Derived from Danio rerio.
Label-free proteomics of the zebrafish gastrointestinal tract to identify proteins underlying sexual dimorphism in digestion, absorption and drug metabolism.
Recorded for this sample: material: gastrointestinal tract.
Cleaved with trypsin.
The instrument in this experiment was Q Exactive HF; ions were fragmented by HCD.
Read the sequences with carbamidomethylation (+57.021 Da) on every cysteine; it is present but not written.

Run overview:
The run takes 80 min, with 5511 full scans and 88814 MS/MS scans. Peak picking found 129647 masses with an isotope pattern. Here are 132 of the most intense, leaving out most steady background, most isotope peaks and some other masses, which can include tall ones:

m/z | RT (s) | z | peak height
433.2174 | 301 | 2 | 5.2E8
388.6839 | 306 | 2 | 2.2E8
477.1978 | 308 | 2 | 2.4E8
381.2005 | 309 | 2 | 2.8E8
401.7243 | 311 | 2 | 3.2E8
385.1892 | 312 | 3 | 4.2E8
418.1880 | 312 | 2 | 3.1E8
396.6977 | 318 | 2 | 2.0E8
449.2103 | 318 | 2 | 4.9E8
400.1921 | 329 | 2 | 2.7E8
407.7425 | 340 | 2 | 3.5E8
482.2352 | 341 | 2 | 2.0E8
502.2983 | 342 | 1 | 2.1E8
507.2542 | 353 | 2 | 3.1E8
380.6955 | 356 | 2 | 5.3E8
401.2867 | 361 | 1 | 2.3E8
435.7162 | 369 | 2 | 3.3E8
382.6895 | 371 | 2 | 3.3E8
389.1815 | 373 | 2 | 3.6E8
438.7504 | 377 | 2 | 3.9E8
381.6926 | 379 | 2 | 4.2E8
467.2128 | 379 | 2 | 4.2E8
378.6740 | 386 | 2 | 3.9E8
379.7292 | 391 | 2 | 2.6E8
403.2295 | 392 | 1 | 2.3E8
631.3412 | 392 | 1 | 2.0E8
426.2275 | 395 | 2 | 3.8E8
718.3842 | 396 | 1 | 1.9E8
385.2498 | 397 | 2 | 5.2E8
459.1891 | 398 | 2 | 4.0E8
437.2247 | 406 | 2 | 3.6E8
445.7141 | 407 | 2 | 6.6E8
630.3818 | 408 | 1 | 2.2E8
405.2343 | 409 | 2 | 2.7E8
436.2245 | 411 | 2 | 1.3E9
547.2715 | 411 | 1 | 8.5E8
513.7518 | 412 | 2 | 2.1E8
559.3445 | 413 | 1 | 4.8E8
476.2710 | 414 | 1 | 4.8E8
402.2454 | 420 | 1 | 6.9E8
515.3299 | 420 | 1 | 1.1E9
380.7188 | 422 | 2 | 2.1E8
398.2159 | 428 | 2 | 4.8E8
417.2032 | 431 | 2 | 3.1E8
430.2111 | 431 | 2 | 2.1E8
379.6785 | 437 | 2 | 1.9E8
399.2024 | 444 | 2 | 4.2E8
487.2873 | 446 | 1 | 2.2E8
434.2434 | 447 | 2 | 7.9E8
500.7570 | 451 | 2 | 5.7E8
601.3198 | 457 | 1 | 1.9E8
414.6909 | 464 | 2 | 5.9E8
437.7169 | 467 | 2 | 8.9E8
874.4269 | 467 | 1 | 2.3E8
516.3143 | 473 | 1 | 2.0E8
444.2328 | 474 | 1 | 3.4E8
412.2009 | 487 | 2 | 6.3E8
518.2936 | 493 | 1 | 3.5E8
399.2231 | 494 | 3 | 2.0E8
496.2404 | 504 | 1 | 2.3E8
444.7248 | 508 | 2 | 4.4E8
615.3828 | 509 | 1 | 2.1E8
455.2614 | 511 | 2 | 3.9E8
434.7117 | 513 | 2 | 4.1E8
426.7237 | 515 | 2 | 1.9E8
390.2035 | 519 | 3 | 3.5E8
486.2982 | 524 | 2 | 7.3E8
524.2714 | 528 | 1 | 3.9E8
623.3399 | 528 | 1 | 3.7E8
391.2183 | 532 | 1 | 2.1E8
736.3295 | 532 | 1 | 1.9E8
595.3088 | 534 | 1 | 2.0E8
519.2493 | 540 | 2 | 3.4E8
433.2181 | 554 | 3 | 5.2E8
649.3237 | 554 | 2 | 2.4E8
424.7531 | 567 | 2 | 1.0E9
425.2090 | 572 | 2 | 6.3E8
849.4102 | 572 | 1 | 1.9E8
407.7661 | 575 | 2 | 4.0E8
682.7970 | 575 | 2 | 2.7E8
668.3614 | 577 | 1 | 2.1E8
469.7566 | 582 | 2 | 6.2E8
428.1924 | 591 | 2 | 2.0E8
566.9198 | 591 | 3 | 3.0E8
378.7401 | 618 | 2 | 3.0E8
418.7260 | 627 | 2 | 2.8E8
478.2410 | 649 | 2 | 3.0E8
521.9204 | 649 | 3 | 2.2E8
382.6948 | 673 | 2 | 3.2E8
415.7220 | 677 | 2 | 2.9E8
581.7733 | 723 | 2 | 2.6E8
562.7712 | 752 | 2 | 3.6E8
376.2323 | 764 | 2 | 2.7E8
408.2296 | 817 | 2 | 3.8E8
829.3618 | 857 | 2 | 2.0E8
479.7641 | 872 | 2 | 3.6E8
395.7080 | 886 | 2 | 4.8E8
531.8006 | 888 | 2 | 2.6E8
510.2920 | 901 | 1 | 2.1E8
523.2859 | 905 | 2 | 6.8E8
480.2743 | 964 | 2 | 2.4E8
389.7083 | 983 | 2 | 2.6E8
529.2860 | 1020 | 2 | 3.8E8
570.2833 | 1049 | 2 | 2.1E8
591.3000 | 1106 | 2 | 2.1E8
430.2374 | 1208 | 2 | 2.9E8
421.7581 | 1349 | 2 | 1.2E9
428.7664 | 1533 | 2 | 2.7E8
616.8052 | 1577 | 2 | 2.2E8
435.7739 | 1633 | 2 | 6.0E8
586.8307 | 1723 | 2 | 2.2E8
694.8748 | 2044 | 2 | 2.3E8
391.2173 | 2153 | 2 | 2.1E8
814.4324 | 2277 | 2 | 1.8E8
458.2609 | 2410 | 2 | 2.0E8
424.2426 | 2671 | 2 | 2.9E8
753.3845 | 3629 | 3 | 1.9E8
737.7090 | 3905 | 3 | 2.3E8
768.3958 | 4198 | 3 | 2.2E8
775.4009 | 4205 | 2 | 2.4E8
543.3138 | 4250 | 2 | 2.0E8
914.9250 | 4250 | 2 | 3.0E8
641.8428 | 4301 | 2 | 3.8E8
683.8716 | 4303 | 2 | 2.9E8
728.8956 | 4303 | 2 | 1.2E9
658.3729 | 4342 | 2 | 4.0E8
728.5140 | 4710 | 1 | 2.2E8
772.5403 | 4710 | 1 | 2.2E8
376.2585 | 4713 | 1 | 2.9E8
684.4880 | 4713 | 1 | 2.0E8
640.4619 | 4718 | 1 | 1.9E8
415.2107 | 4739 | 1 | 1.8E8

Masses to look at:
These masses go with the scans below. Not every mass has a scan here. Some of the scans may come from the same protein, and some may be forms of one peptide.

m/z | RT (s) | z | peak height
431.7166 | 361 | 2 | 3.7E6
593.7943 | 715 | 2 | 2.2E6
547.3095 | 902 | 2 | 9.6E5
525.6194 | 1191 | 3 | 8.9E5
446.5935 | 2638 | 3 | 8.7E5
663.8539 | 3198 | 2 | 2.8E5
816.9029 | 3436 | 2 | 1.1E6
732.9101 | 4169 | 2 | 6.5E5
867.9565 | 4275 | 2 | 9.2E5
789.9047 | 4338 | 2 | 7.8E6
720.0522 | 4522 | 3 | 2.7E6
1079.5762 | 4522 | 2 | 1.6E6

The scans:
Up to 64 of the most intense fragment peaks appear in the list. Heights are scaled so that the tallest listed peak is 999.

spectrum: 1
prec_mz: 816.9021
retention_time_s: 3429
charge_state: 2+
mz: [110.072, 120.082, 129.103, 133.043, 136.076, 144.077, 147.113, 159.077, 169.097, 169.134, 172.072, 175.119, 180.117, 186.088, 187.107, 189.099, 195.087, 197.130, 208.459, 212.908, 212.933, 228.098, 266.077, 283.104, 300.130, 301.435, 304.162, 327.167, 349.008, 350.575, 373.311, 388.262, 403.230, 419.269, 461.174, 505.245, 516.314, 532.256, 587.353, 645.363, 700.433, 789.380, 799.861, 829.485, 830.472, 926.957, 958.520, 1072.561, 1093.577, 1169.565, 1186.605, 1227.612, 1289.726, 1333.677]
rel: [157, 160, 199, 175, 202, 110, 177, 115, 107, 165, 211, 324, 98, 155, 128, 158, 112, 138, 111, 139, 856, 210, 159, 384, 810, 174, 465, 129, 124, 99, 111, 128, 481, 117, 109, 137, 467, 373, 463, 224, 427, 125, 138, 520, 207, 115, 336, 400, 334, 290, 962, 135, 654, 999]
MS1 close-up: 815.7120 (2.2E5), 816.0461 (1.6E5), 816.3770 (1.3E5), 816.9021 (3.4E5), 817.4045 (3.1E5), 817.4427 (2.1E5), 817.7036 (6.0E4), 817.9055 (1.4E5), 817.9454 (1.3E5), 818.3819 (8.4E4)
Matched peaks: 175.119 -> y1; 304.162 -> y2; 403.230 -> y3; 516.314 -> y4; 587.353 -> y5; 700.433 -> y6; 829.485 -> y7; 958.520 -> y8; 1072.561 -> y9; 1186.605 -> y10; 1333.677 -> y11; 172.072 -> b2; 300.130 -> b3; 283.104 -> b3-NH3; 144.077 -> a2; 186.088 -> internal GQ; 120.082 -> immonium F
Matches:
- NGQFNNEELALVER (firm, 99%)

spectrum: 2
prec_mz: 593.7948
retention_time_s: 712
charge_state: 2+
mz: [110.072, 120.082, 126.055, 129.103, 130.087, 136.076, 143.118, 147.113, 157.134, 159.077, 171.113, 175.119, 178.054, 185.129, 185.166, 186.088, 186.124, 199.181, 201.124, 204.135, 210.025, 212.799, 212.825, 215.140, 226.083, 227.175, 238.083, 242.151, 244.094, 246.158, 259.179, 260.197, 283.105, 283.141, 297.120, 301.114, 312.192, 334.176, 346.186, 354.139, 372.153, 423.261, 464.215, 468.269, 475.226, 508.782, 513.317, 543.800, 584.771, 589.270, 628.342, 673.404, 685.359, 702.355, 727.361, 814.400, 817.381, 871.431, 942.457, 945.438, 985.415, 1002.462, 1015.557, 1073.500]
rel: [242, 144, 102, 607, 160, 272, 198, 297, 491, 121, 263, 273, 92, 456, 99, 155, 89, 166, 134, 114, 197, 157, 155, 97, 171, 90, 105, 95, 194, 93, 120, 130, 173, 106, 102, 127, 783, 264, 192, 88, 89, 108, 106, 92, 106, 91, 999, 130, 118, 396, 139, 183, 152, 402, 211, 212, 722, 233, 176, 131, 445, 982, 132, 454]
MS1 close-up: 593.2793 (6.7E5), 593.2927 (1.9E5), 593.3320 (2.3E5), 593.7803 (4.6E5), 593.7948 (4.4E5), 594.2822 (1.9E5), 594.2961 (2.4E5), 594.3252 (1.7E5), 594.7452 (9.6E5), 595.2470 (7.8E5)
Matched peaks: 175.119 -> y1; 346.186 -> y3; 475.226 -> y4; 589.270 -> y5; 702.355 -> y6; 817.381 -> y7; 945.438 -> y8; 1002.462 -> y9; 1073.500 -> y10; 185.129 -> b2; 242.151 -> b3; 464.215 -> y8-H2O++; 157.134 -> a2; 301.114 -> internal GQD; 372.153 -> internal AGQD
Matches:
- IAGQDLNEGNR (firm, 99%)

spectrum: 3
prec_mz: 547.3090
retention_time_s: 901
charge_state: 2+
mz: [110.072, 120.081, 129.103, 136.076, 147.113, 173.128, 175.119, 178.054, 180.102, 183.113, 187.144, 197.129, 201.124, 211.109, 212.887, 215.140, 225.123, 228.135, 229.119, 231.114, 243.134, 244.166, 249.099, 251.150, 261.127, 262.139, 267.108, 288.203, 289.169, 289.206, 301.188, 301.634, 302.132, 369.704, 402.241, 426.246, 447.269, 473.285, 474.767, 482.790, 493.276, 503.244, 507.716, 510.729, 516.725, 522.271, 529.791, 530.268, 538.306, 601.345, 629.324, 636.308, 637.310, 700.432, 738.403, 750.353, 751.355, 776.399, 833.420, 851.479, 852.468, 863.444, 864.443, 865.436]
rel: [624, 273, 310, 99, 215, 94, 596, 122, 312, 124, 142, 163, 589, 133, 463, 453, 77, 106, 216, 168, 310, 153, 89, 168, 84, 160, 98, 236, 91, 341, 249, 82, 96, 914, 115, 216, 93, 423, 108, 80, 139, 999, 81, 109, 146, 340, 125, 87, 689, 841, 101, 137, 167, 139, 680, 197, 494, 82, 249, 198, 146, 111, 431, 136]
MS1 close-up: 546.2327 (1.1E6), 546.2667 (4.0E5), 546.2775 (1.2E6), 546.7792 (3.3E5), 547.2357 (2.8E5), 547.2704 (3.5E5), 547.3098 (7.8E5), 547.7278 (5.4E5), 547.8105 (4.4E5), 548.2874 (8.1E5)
Matched peaks: 175.119 -> y1; 402.241 -> y3; 473.285 -> y4; 601.345 -> y5; 738.403 -> y6; 369.704 -> y6++; 851.479 -> y7; 426.246 -> y7++; 482.790 -> y8++; 243.134 -> b2; 493.276 -> b4; 225.123 -> b2-H2O; 215.140 -> a2; 538.306 -> p-H2O++; 110.072 -> immonium H
Matches:
- ELLHQAINR (firm, 99%)

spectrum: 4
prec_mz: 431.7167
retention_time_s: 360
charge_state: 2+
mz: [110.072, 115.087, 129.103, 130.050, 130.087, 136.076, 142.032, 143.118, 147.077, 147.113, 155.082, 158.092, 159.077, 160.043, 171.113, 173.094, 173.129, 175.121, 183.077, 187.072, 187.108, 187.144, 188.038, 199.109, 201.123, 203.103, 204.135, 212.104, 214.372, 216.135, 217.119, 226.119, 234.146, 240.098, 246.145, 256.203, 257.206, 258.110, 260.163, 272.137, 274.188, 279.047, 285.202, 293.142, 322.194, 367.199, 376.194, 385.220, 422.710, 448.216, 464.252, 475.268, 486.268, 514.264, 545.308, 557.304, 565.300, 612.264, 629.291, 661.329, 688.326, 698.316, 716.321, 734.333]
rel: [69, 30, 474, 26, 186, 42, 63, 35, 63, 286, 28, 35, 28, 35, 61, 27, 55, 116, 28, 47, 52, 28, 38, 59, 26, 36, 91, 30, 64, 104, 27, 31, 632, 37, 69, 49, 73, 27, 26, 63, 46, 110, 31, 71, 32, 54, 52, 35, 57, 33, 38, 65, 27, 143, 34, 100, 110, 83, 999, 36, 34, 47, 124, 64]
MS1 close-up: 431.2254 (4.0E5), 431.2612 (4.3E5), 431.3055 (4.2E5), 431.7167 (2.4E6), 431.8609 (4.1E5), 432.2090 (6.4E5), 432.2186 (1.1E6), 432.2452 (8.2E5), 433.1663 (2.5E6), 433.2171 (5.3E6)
Matched peaks: 147.113 -> y1; 234.146 -> y2; 272.137 -> b2; 385.220 -> b3; 514.264 -> b4; 629.291 -> b5; 716.321 -> b6; 129.103 -> y1-H2O; 130.087 -> y1-NH3; 216.135 -> y2-H2O; 217.119 -> y2-NH3; 612.264 -> b5-NH3; 698.316 -> b6-H2O; 486.268 -> a4; 688.326 -> a6; 422.710 -> p-H2O++
Matches:
- RDIEDSK (firm, 98%)

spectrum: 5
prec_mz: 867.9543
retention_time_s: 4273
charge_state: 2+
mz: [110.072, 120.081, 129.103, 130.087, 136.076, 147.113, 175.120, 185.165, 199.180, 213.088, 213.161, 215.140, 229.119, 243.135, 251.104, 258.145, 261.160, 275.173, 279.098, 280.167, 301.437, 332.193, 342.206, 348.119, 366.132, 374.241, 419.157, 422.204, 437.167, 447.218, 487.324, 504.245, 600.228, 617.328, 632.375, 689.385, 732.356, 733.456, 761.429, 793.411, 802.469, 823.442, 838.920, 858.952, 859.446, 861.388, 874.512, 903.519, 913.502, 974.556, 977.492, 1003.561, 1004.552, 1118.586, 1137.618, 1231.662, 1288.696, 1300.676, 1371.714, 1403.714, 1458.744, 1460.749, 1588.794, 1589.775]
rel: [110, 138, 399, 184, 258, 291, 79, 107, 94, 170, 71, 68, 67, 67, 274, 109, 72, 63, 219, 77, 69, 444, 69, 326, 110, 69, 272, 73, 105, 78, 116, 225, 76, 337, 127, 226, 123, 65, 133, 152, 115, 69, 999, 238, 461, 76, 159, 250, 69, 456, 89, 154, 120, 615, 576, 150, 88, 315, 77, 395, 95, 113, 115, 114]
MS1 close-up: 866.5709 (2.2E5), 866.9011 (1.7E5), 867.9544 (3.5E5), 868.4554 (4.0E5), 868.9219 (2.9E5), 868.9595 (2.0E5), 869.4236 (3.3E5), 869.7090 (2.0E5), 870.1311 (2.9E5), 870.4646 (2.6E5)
Matched peaks: 147.113 -> y1; 275.173 -> y2; 332.193 -> y3; 447.218 -> y4; 504.245 -> y5; 617.328 -> y6; 732.356 -> y7; 861.388 -> y8; 761.429 -> b6; 874.512 -> b7; 1003.561 -> b8; 1118.586 -> b9; 1231.662 -> b10; 1288.696 -> b11; 1403.714 -> b12; 1460.749 -> b13; 1588.794 -> b14; 129.103 -> y1-H2O; 130.087 -> y1-NH3; 258.145 -> y2-NH3; 422.204 -> y8-H2O++; 858.952 -> p-H2O++; 859.446 -> p-NH3++; 215.140 -> internal TL; 229.119 -> internal DL; 243.135 -> internal LE; 136.076 -> immonium Y
Matches:
- RYTLNILEDLGDGQK (firm, 99%)
Likely interfering peptide: DYSAYYATISDLQVK, charge 2, m/z 868.92; its peaks: 279.098 -> b2; 366.132 -> b3; 374.241 -> y3; 437.167 -> b4; 487.324 -> y4; 600.228 -> b5; 689.385 -> y6; 802.469 -> y7; 903.519 -> y8; 974.556 -> y9; 1137.618 -> y10; 1300.676 -> y11; 1371.714 -> y12; 1458.744 -> y13

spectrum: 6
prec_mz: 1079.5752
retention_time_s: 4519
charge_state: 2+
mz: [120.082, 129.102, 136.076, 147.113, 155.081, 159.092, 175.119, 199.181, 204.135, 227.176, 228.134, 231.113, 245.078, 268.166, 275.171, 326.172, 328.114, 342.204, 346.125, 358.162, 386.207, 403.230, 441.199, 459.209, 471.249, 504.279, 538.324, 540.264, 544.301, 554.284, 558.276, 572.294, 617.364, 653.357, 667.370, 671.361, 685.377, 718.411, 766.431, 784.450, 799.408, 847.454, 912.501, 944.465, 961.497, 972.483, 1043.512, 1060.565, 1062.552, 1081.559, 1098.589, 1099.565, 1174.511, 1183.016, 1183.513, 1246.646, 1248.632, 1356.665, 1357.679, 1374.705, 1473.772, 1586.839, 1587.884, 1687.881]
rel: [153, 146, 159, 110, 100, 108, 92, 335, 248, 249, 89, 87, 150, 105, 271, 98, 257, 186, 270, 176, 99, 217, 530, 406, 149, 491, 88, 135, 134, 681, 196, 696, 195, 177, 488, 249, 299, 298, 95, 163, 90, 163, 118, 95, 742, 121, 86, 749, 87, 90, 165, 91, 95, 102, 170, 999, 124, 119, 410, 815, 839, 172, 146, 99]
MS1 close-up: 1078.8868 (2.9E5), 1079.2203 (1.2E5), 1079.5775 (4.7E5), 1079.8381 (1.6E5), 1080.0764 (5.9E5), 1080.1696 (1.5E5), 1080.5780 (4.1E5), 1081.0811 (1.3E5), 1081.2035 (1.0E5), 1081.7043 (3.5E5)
Matched peaks: 147.113 -> y1; 204.135 -> y2; 275.171 -> y3; 403.230 -> y4; 504.279 -> y5; 617.364 -> y6; 718.411 -> y7; 847.454 -> y8; 961.497 -> y9; 1060.565 -> y10; 1246.646 -> y11; 1374.705 -> y12; 1473.772 -> y13; 227.176 -> b2; 342.204 -> b3; 471.249 -> b4; 572.294 -> b5; 685.377 -> b6; 784.450 -> b7; 912.501 -> b8; 1098.589 -> b9; 129.102 -> y1-H2O; 386.207 -> y4-NH3; 944.465 -> y9-NH3; 1357.679 -> y12-NH3; 554.284 -> b5-H2O; 667.370 -> b6-H2O; 766.431 -> b7-H2O; 1081.559 -> b9-NH3; 199.181 -> a2; 544.301 -> a5; 228.134 -> internal VQ; 245.078 -> internal DE; 328.114 -> internal DET-H2O; 346.125 -> internal DET; 358.162 -> internal IDE; 459.209 -> internal IDET; 159.092 -> immonium W
Matches:
- IIDETIVQWVNETLTQAGK (firm, 99%)

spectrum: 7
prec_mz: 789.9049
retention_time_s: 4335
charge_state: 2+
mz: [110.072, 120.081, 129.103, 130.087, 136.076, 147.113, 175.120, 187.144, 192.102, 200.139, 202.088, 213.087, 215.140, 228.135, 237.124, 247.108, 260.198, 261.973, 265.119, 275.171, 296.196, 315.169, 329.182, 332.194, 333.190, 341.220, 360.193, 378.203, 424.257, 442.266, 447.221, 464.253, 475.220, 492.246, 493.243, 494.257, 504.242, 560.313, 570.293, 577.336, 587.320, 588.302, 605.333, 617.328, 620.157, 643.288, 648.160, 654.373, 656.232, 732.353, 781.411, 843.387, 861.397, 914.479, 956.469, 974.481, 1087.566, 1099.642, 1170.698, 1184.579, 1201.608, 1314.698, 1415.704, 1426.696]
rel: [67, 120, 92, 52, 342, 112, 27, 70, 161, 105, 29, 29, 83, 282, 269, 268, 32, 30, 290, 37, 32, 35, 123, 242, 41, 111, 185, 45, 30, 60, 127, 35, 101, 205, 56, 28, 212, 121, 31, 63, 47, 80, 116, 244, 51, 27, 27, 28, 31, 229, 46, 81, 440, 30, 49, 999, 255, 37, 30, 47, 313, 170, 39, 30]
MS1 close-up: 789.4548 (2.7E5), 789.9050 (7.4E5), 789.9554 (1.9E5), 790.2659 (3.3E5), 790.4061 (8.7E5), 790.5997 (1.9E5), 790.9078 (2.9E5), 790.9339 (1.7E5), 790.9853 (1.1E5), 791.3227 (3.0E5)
Relative to scan 5, the neutral mass is about 156.10 Da lighter. Shared peaks include scan 5's y1, y2, y3, y4, y5, y6, y7 and y8. Shifted by that mass: scan 5's b6 to 605.333 (b5 here).
Matched peaks: 147.113 -> y1; 275.171 -> y2; 332.194 -> y3; 447.221 -> y4; 504.242 -> y5; 617.328 -> y6; 732.353 -> y7; 861.397 -> y8; 974.481 -> y9; 1087.566 -> y10; 1201.608 -> y11; 1314.698 -> y12; 265.119 -> b2; 378.203 -> b3; 492.246 -> b4; 605.333 -> b5; 129.103 -> y1-H2O; 130.087 -> y1-NH3; 315.169 -> y3-NH3; 843.387 -> y8-H2O; 956.469 -> y9-H2O; 1184.579 -> y11-NH3; 247.108 -> b2-H2O; 360.193 -> b3-H2O; 475.220 -> b4-NH3; 587.320 -> b5-H2O; 588.302 -> b5-NH3; 237.124 -> a2; 464.253 -> a4; 577.336 -> a5; 187.144 -> internal TL-CO; 200.139 -> internal LN-CO; 215.140 -> internal TL; 228.135 -> internal LN; 329.182 -> internal TLN; 341.220 -> internal LNI; 442.266 -> internal TLNI; 136.076 -> immonium Y
Matches:
- YTLNILEDLGDGQK (firm, 99%)

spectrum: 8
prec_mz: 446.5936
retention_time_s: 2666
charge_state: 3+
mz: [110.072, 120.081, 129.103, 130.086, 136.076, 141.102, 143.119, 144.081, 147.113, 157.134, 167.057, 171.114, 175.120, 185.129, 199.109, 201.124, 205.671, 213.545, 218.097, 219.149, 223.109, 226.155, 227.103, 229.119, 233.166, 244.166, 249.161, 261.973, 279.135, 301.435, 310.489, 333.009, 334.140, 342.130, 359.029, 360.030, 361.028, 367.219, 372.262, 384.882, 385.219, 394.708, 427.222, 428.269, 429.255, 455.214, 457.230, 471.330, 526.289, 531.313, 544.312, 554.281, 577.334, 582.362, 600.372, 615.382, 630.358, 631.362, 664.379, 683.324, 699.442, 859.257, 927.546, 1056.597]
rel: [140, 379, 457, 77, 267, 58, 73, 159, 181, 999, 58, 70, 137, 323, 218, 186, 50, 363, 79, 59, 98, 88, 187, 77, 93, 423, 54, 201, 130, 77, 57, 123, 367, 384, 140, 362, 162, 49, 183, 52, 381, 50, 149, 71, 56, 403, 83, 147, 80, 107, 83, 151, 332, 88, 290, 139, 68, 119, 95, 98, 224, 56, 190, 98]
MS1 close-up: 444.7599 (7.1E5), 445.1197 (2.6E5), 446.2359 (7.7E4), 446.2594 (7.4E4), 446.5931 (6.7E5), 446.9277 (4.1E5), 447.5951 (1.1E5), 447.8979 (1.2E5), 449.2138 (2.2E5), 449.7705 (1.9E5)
Matched peaks: 147.113 -> y1; 244.166 -> y2; 372.262 -> y3; 471.330 -> y4; 600.372 -> y5; 699.442 -> y6; 927.546 -> y8; 1056.597 -> y9; 577.334 -> y10++; 385.219 -> y10+++; 185.129 -> b2; 129.103 -> y1-H2O; 130.086 -> y1-NH3; 226.155 -> y2-H2O; 582.362 -> y5-H2O; 157.134 -> a2; 342.130 -> internal PED; 455.214 -> internal LPED; 457.230 -> internal EDLV; 554.281 -> internal PEDLV; 683.324 -> internal PEDLVE
Matches:
- ALPEDLVEVKPK (firm, 99%)

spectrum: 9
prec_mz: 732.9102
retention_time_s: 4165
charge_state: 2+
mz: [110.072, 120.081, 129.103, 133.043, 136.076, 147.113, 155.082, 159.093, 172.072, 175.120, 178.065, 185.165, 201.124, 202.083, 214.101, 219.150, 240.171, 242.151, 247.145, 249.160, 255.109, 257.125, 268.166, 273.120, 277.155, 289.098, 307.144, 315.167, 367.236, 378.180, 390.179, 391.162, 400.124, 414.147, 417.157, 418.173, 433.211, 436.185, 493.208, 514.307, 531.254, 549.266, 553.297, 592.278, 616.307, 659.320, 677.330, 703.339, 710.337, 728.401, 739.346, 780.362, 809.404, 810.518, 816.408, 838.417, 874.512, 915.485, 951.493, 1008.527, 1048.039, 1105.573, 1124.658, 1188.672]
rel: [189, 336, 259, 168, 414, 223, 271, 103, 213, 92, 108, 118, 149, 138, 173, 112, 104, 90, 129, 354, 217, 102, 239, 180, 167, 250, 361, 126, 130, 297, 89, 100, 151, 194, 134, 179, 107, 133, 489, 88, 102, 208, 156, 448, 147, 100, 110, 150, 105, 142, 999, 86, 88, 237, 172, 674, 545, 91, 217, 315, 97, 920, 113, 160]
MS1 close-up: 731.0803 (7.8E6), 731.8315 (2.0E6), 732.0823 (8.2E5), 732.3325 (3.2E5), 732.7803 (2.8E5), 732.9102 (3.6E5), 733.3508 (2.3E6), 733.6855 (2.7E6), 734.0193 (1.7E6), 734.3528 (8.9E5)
Matched peaks: 147.113 -> y1; 874.512 -> y8; 1188.672 -> y11; 277.155 -> b2; 129.103 -> y1-H2O; 249.160 -> a2; 136.076 -> immonium Y
Matches:
- YLSNLPTGVM(ox)LLK (good, 90%)
Likely interfering peptide: GNTYLQQCQPGLVFVDACK, charge 3, m/z 733.35; its peaks: 172.072 -> b2; 273.120 -> b3; 307.144 -> y2; 378.180 -> y3; 436.185 -> b4; 493.208 -> y4; 549.266 -> b5; 592.278 -> y5; 677.330 -> b6; 739.346 -> y6; 838.417 -> y7; 951.493 -> y8; 1105.573 -> y10

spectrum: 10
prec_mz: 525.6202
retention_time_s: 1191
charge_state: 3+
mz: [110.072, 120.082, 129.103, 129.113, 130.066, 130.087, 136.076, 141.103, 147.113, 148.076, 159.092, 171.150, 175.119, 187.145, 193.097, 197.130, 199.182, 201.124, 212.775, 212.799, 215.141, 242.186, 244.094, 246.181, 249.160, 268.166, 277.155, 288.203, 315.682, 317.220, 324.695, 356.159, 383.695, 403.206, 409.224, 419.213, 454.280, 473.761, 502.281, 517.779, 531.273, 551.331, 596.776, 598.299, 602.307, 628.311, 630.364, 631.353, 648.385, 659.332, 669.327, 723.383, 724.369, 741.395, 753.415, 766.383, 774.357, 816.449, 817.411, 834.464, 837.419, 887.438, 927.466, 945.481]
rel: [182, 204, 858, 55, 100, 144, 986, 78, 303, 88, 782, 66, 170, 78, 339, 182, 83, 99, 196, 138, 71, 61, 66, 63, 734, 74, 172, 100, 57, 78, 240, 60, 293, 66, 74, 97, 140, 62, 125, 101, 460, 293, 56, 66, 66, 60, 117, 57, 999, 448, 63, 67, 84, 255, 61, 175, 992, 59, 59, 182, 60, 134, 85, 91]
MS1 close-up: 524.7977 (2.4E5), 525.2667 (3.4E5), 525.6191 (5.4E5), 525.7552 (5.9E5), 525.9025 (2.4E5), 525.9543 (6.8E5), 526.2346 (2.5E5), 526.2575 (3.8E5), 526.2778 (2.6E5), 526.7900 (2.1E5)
Matched peaks: 147.113 -> y1; 246.181 -> y2; 317.220 -> y3; 454.280 -> y4; 551.331 -> y5; 648.385 -> y6; 324.695 -> y6++; 834.464 -> y7; 242.186 -> b2; 741.395 -> b7; 927.466 -> b8; 129.103 -> y1-H2O; 130.087 -> y1-NH3; 631.353 -> y6-NH3; 409.224 -> y7-NH3++; 141.103 -> b3-H2O++; 723.383 -> b7-H2O; 724.369 -> b7-NH3; 403.206 -> internal PPHA; 502.281 -> internal PPHAV; 110.072 -> immonium H; 159.092 -> immonium W
Matches:
- LKGEQGQWPPHAVK (firm, 99%)
Likely interfering peptide: YLDGAPVCR, charge 2, m/z 525.76; its peaks: 175.119 -> y1; 277.155 -> b2; 531.273 -> y4; 602.307 -> y5; 659.332 -> y6; 774.357 -> y7; 887.438 -> y8

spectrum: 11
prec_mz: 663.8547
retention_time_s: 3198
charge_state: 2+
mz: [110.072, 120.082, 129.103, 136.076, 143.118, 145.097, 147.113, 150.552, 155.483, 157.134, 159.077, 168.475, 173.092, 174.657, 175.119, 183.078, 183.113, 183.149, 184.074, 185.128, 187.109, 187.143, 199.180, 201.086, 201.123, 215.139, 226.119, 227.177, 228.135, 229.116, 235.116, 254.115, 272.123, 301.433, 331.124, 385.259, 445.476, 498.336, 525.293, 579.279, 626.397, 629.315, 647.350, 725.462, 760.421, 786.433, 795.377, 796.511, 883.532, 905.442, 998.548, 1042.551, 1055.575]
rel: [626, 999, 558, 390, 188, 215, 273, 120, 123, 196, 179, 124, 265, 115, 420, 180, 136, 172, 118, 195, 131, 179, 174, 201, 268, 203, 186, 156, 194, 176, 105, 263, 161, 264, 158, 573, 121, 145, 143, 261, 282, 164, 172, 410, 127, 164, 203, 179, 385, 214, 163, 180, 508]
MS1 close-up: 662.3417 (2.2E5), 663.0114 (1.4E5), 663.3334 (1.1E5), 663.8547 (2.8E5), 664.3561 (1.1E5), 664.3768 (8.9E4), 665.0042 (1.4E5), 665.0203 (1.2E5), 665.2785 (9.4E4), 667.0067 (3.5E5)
Matched peaks: 175.119 -> y1; 385.259 -> y3; 498.336 -> y4; 626.397 -> y5; 725.462 -> y6; 796.511 -> y7; 883.532 -> y8; 998.548 -> y9; 1055.575 -> y10; 201.086 -> b2; 272.123 -> b3; 183.078 -> b2-H2O; 254.115 -> b3-H2O; 173.092 -> a2; 331.124 -> internal SAGD
Matches:
- (ac)-ASAGDSAVQIPIR (firm, 99%)

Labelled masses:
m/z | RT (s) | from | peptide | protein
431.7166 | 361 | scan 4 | RDIEDSK | lrba
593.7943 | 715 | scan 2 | IAGQDLNEGNR | lcp1
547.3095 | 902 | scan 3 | ELLHQAINR | tnfaip8l1
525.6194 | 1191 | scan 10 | LKGEQGQWPPHAVK | lrba
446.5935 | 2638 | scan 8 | ALPEDLVEVKPK | lcp1 (or a close relative)
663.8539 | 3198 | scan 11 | (ac)-ASAGDSAVQIPIR | lrba
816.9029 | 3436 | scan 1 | NGQFNNEELALVER | tnfaip8l1
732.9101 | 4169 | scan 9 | YLSNLPTGVM(ox)LLK | lrba
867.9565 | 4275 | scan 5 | RYTLNILEDLGDGQK | lcp1
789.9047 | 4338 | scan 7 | YTLNILEDLGDGQK | lcp1
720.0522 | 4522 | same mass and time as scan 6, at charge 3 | IIDETIVQWVNETLTQAGK | lcp1
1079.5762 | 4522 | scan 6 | IIDETIVQWVNETLTQAGK | lcp1

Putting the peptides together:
- Scans 1 and 3: 2 peptides of Tumor necrosis factor alpha-induced protein 8-like protein 1 (tnfaip8l1, Q7SZE8). These scans cover residues 76-89 and 125-133 of its 186 residues.
- Scans 2, 5, 6, 7 and 8: 5 peptides of Plastin-2 (lcp1, Q6P698). These scans cover residues 476-486, 499-532 and 596-607 of its 624 residues. 1 of the peptides could also come from a close relative.
- Scans 4, 9, 10 and 11: 4 peptides of Neurobeachin (lrba, A0A8M3AI36). These scans cover residues 2-14, 148-161, 526-538 and 1557-1563 of its 2866 residues.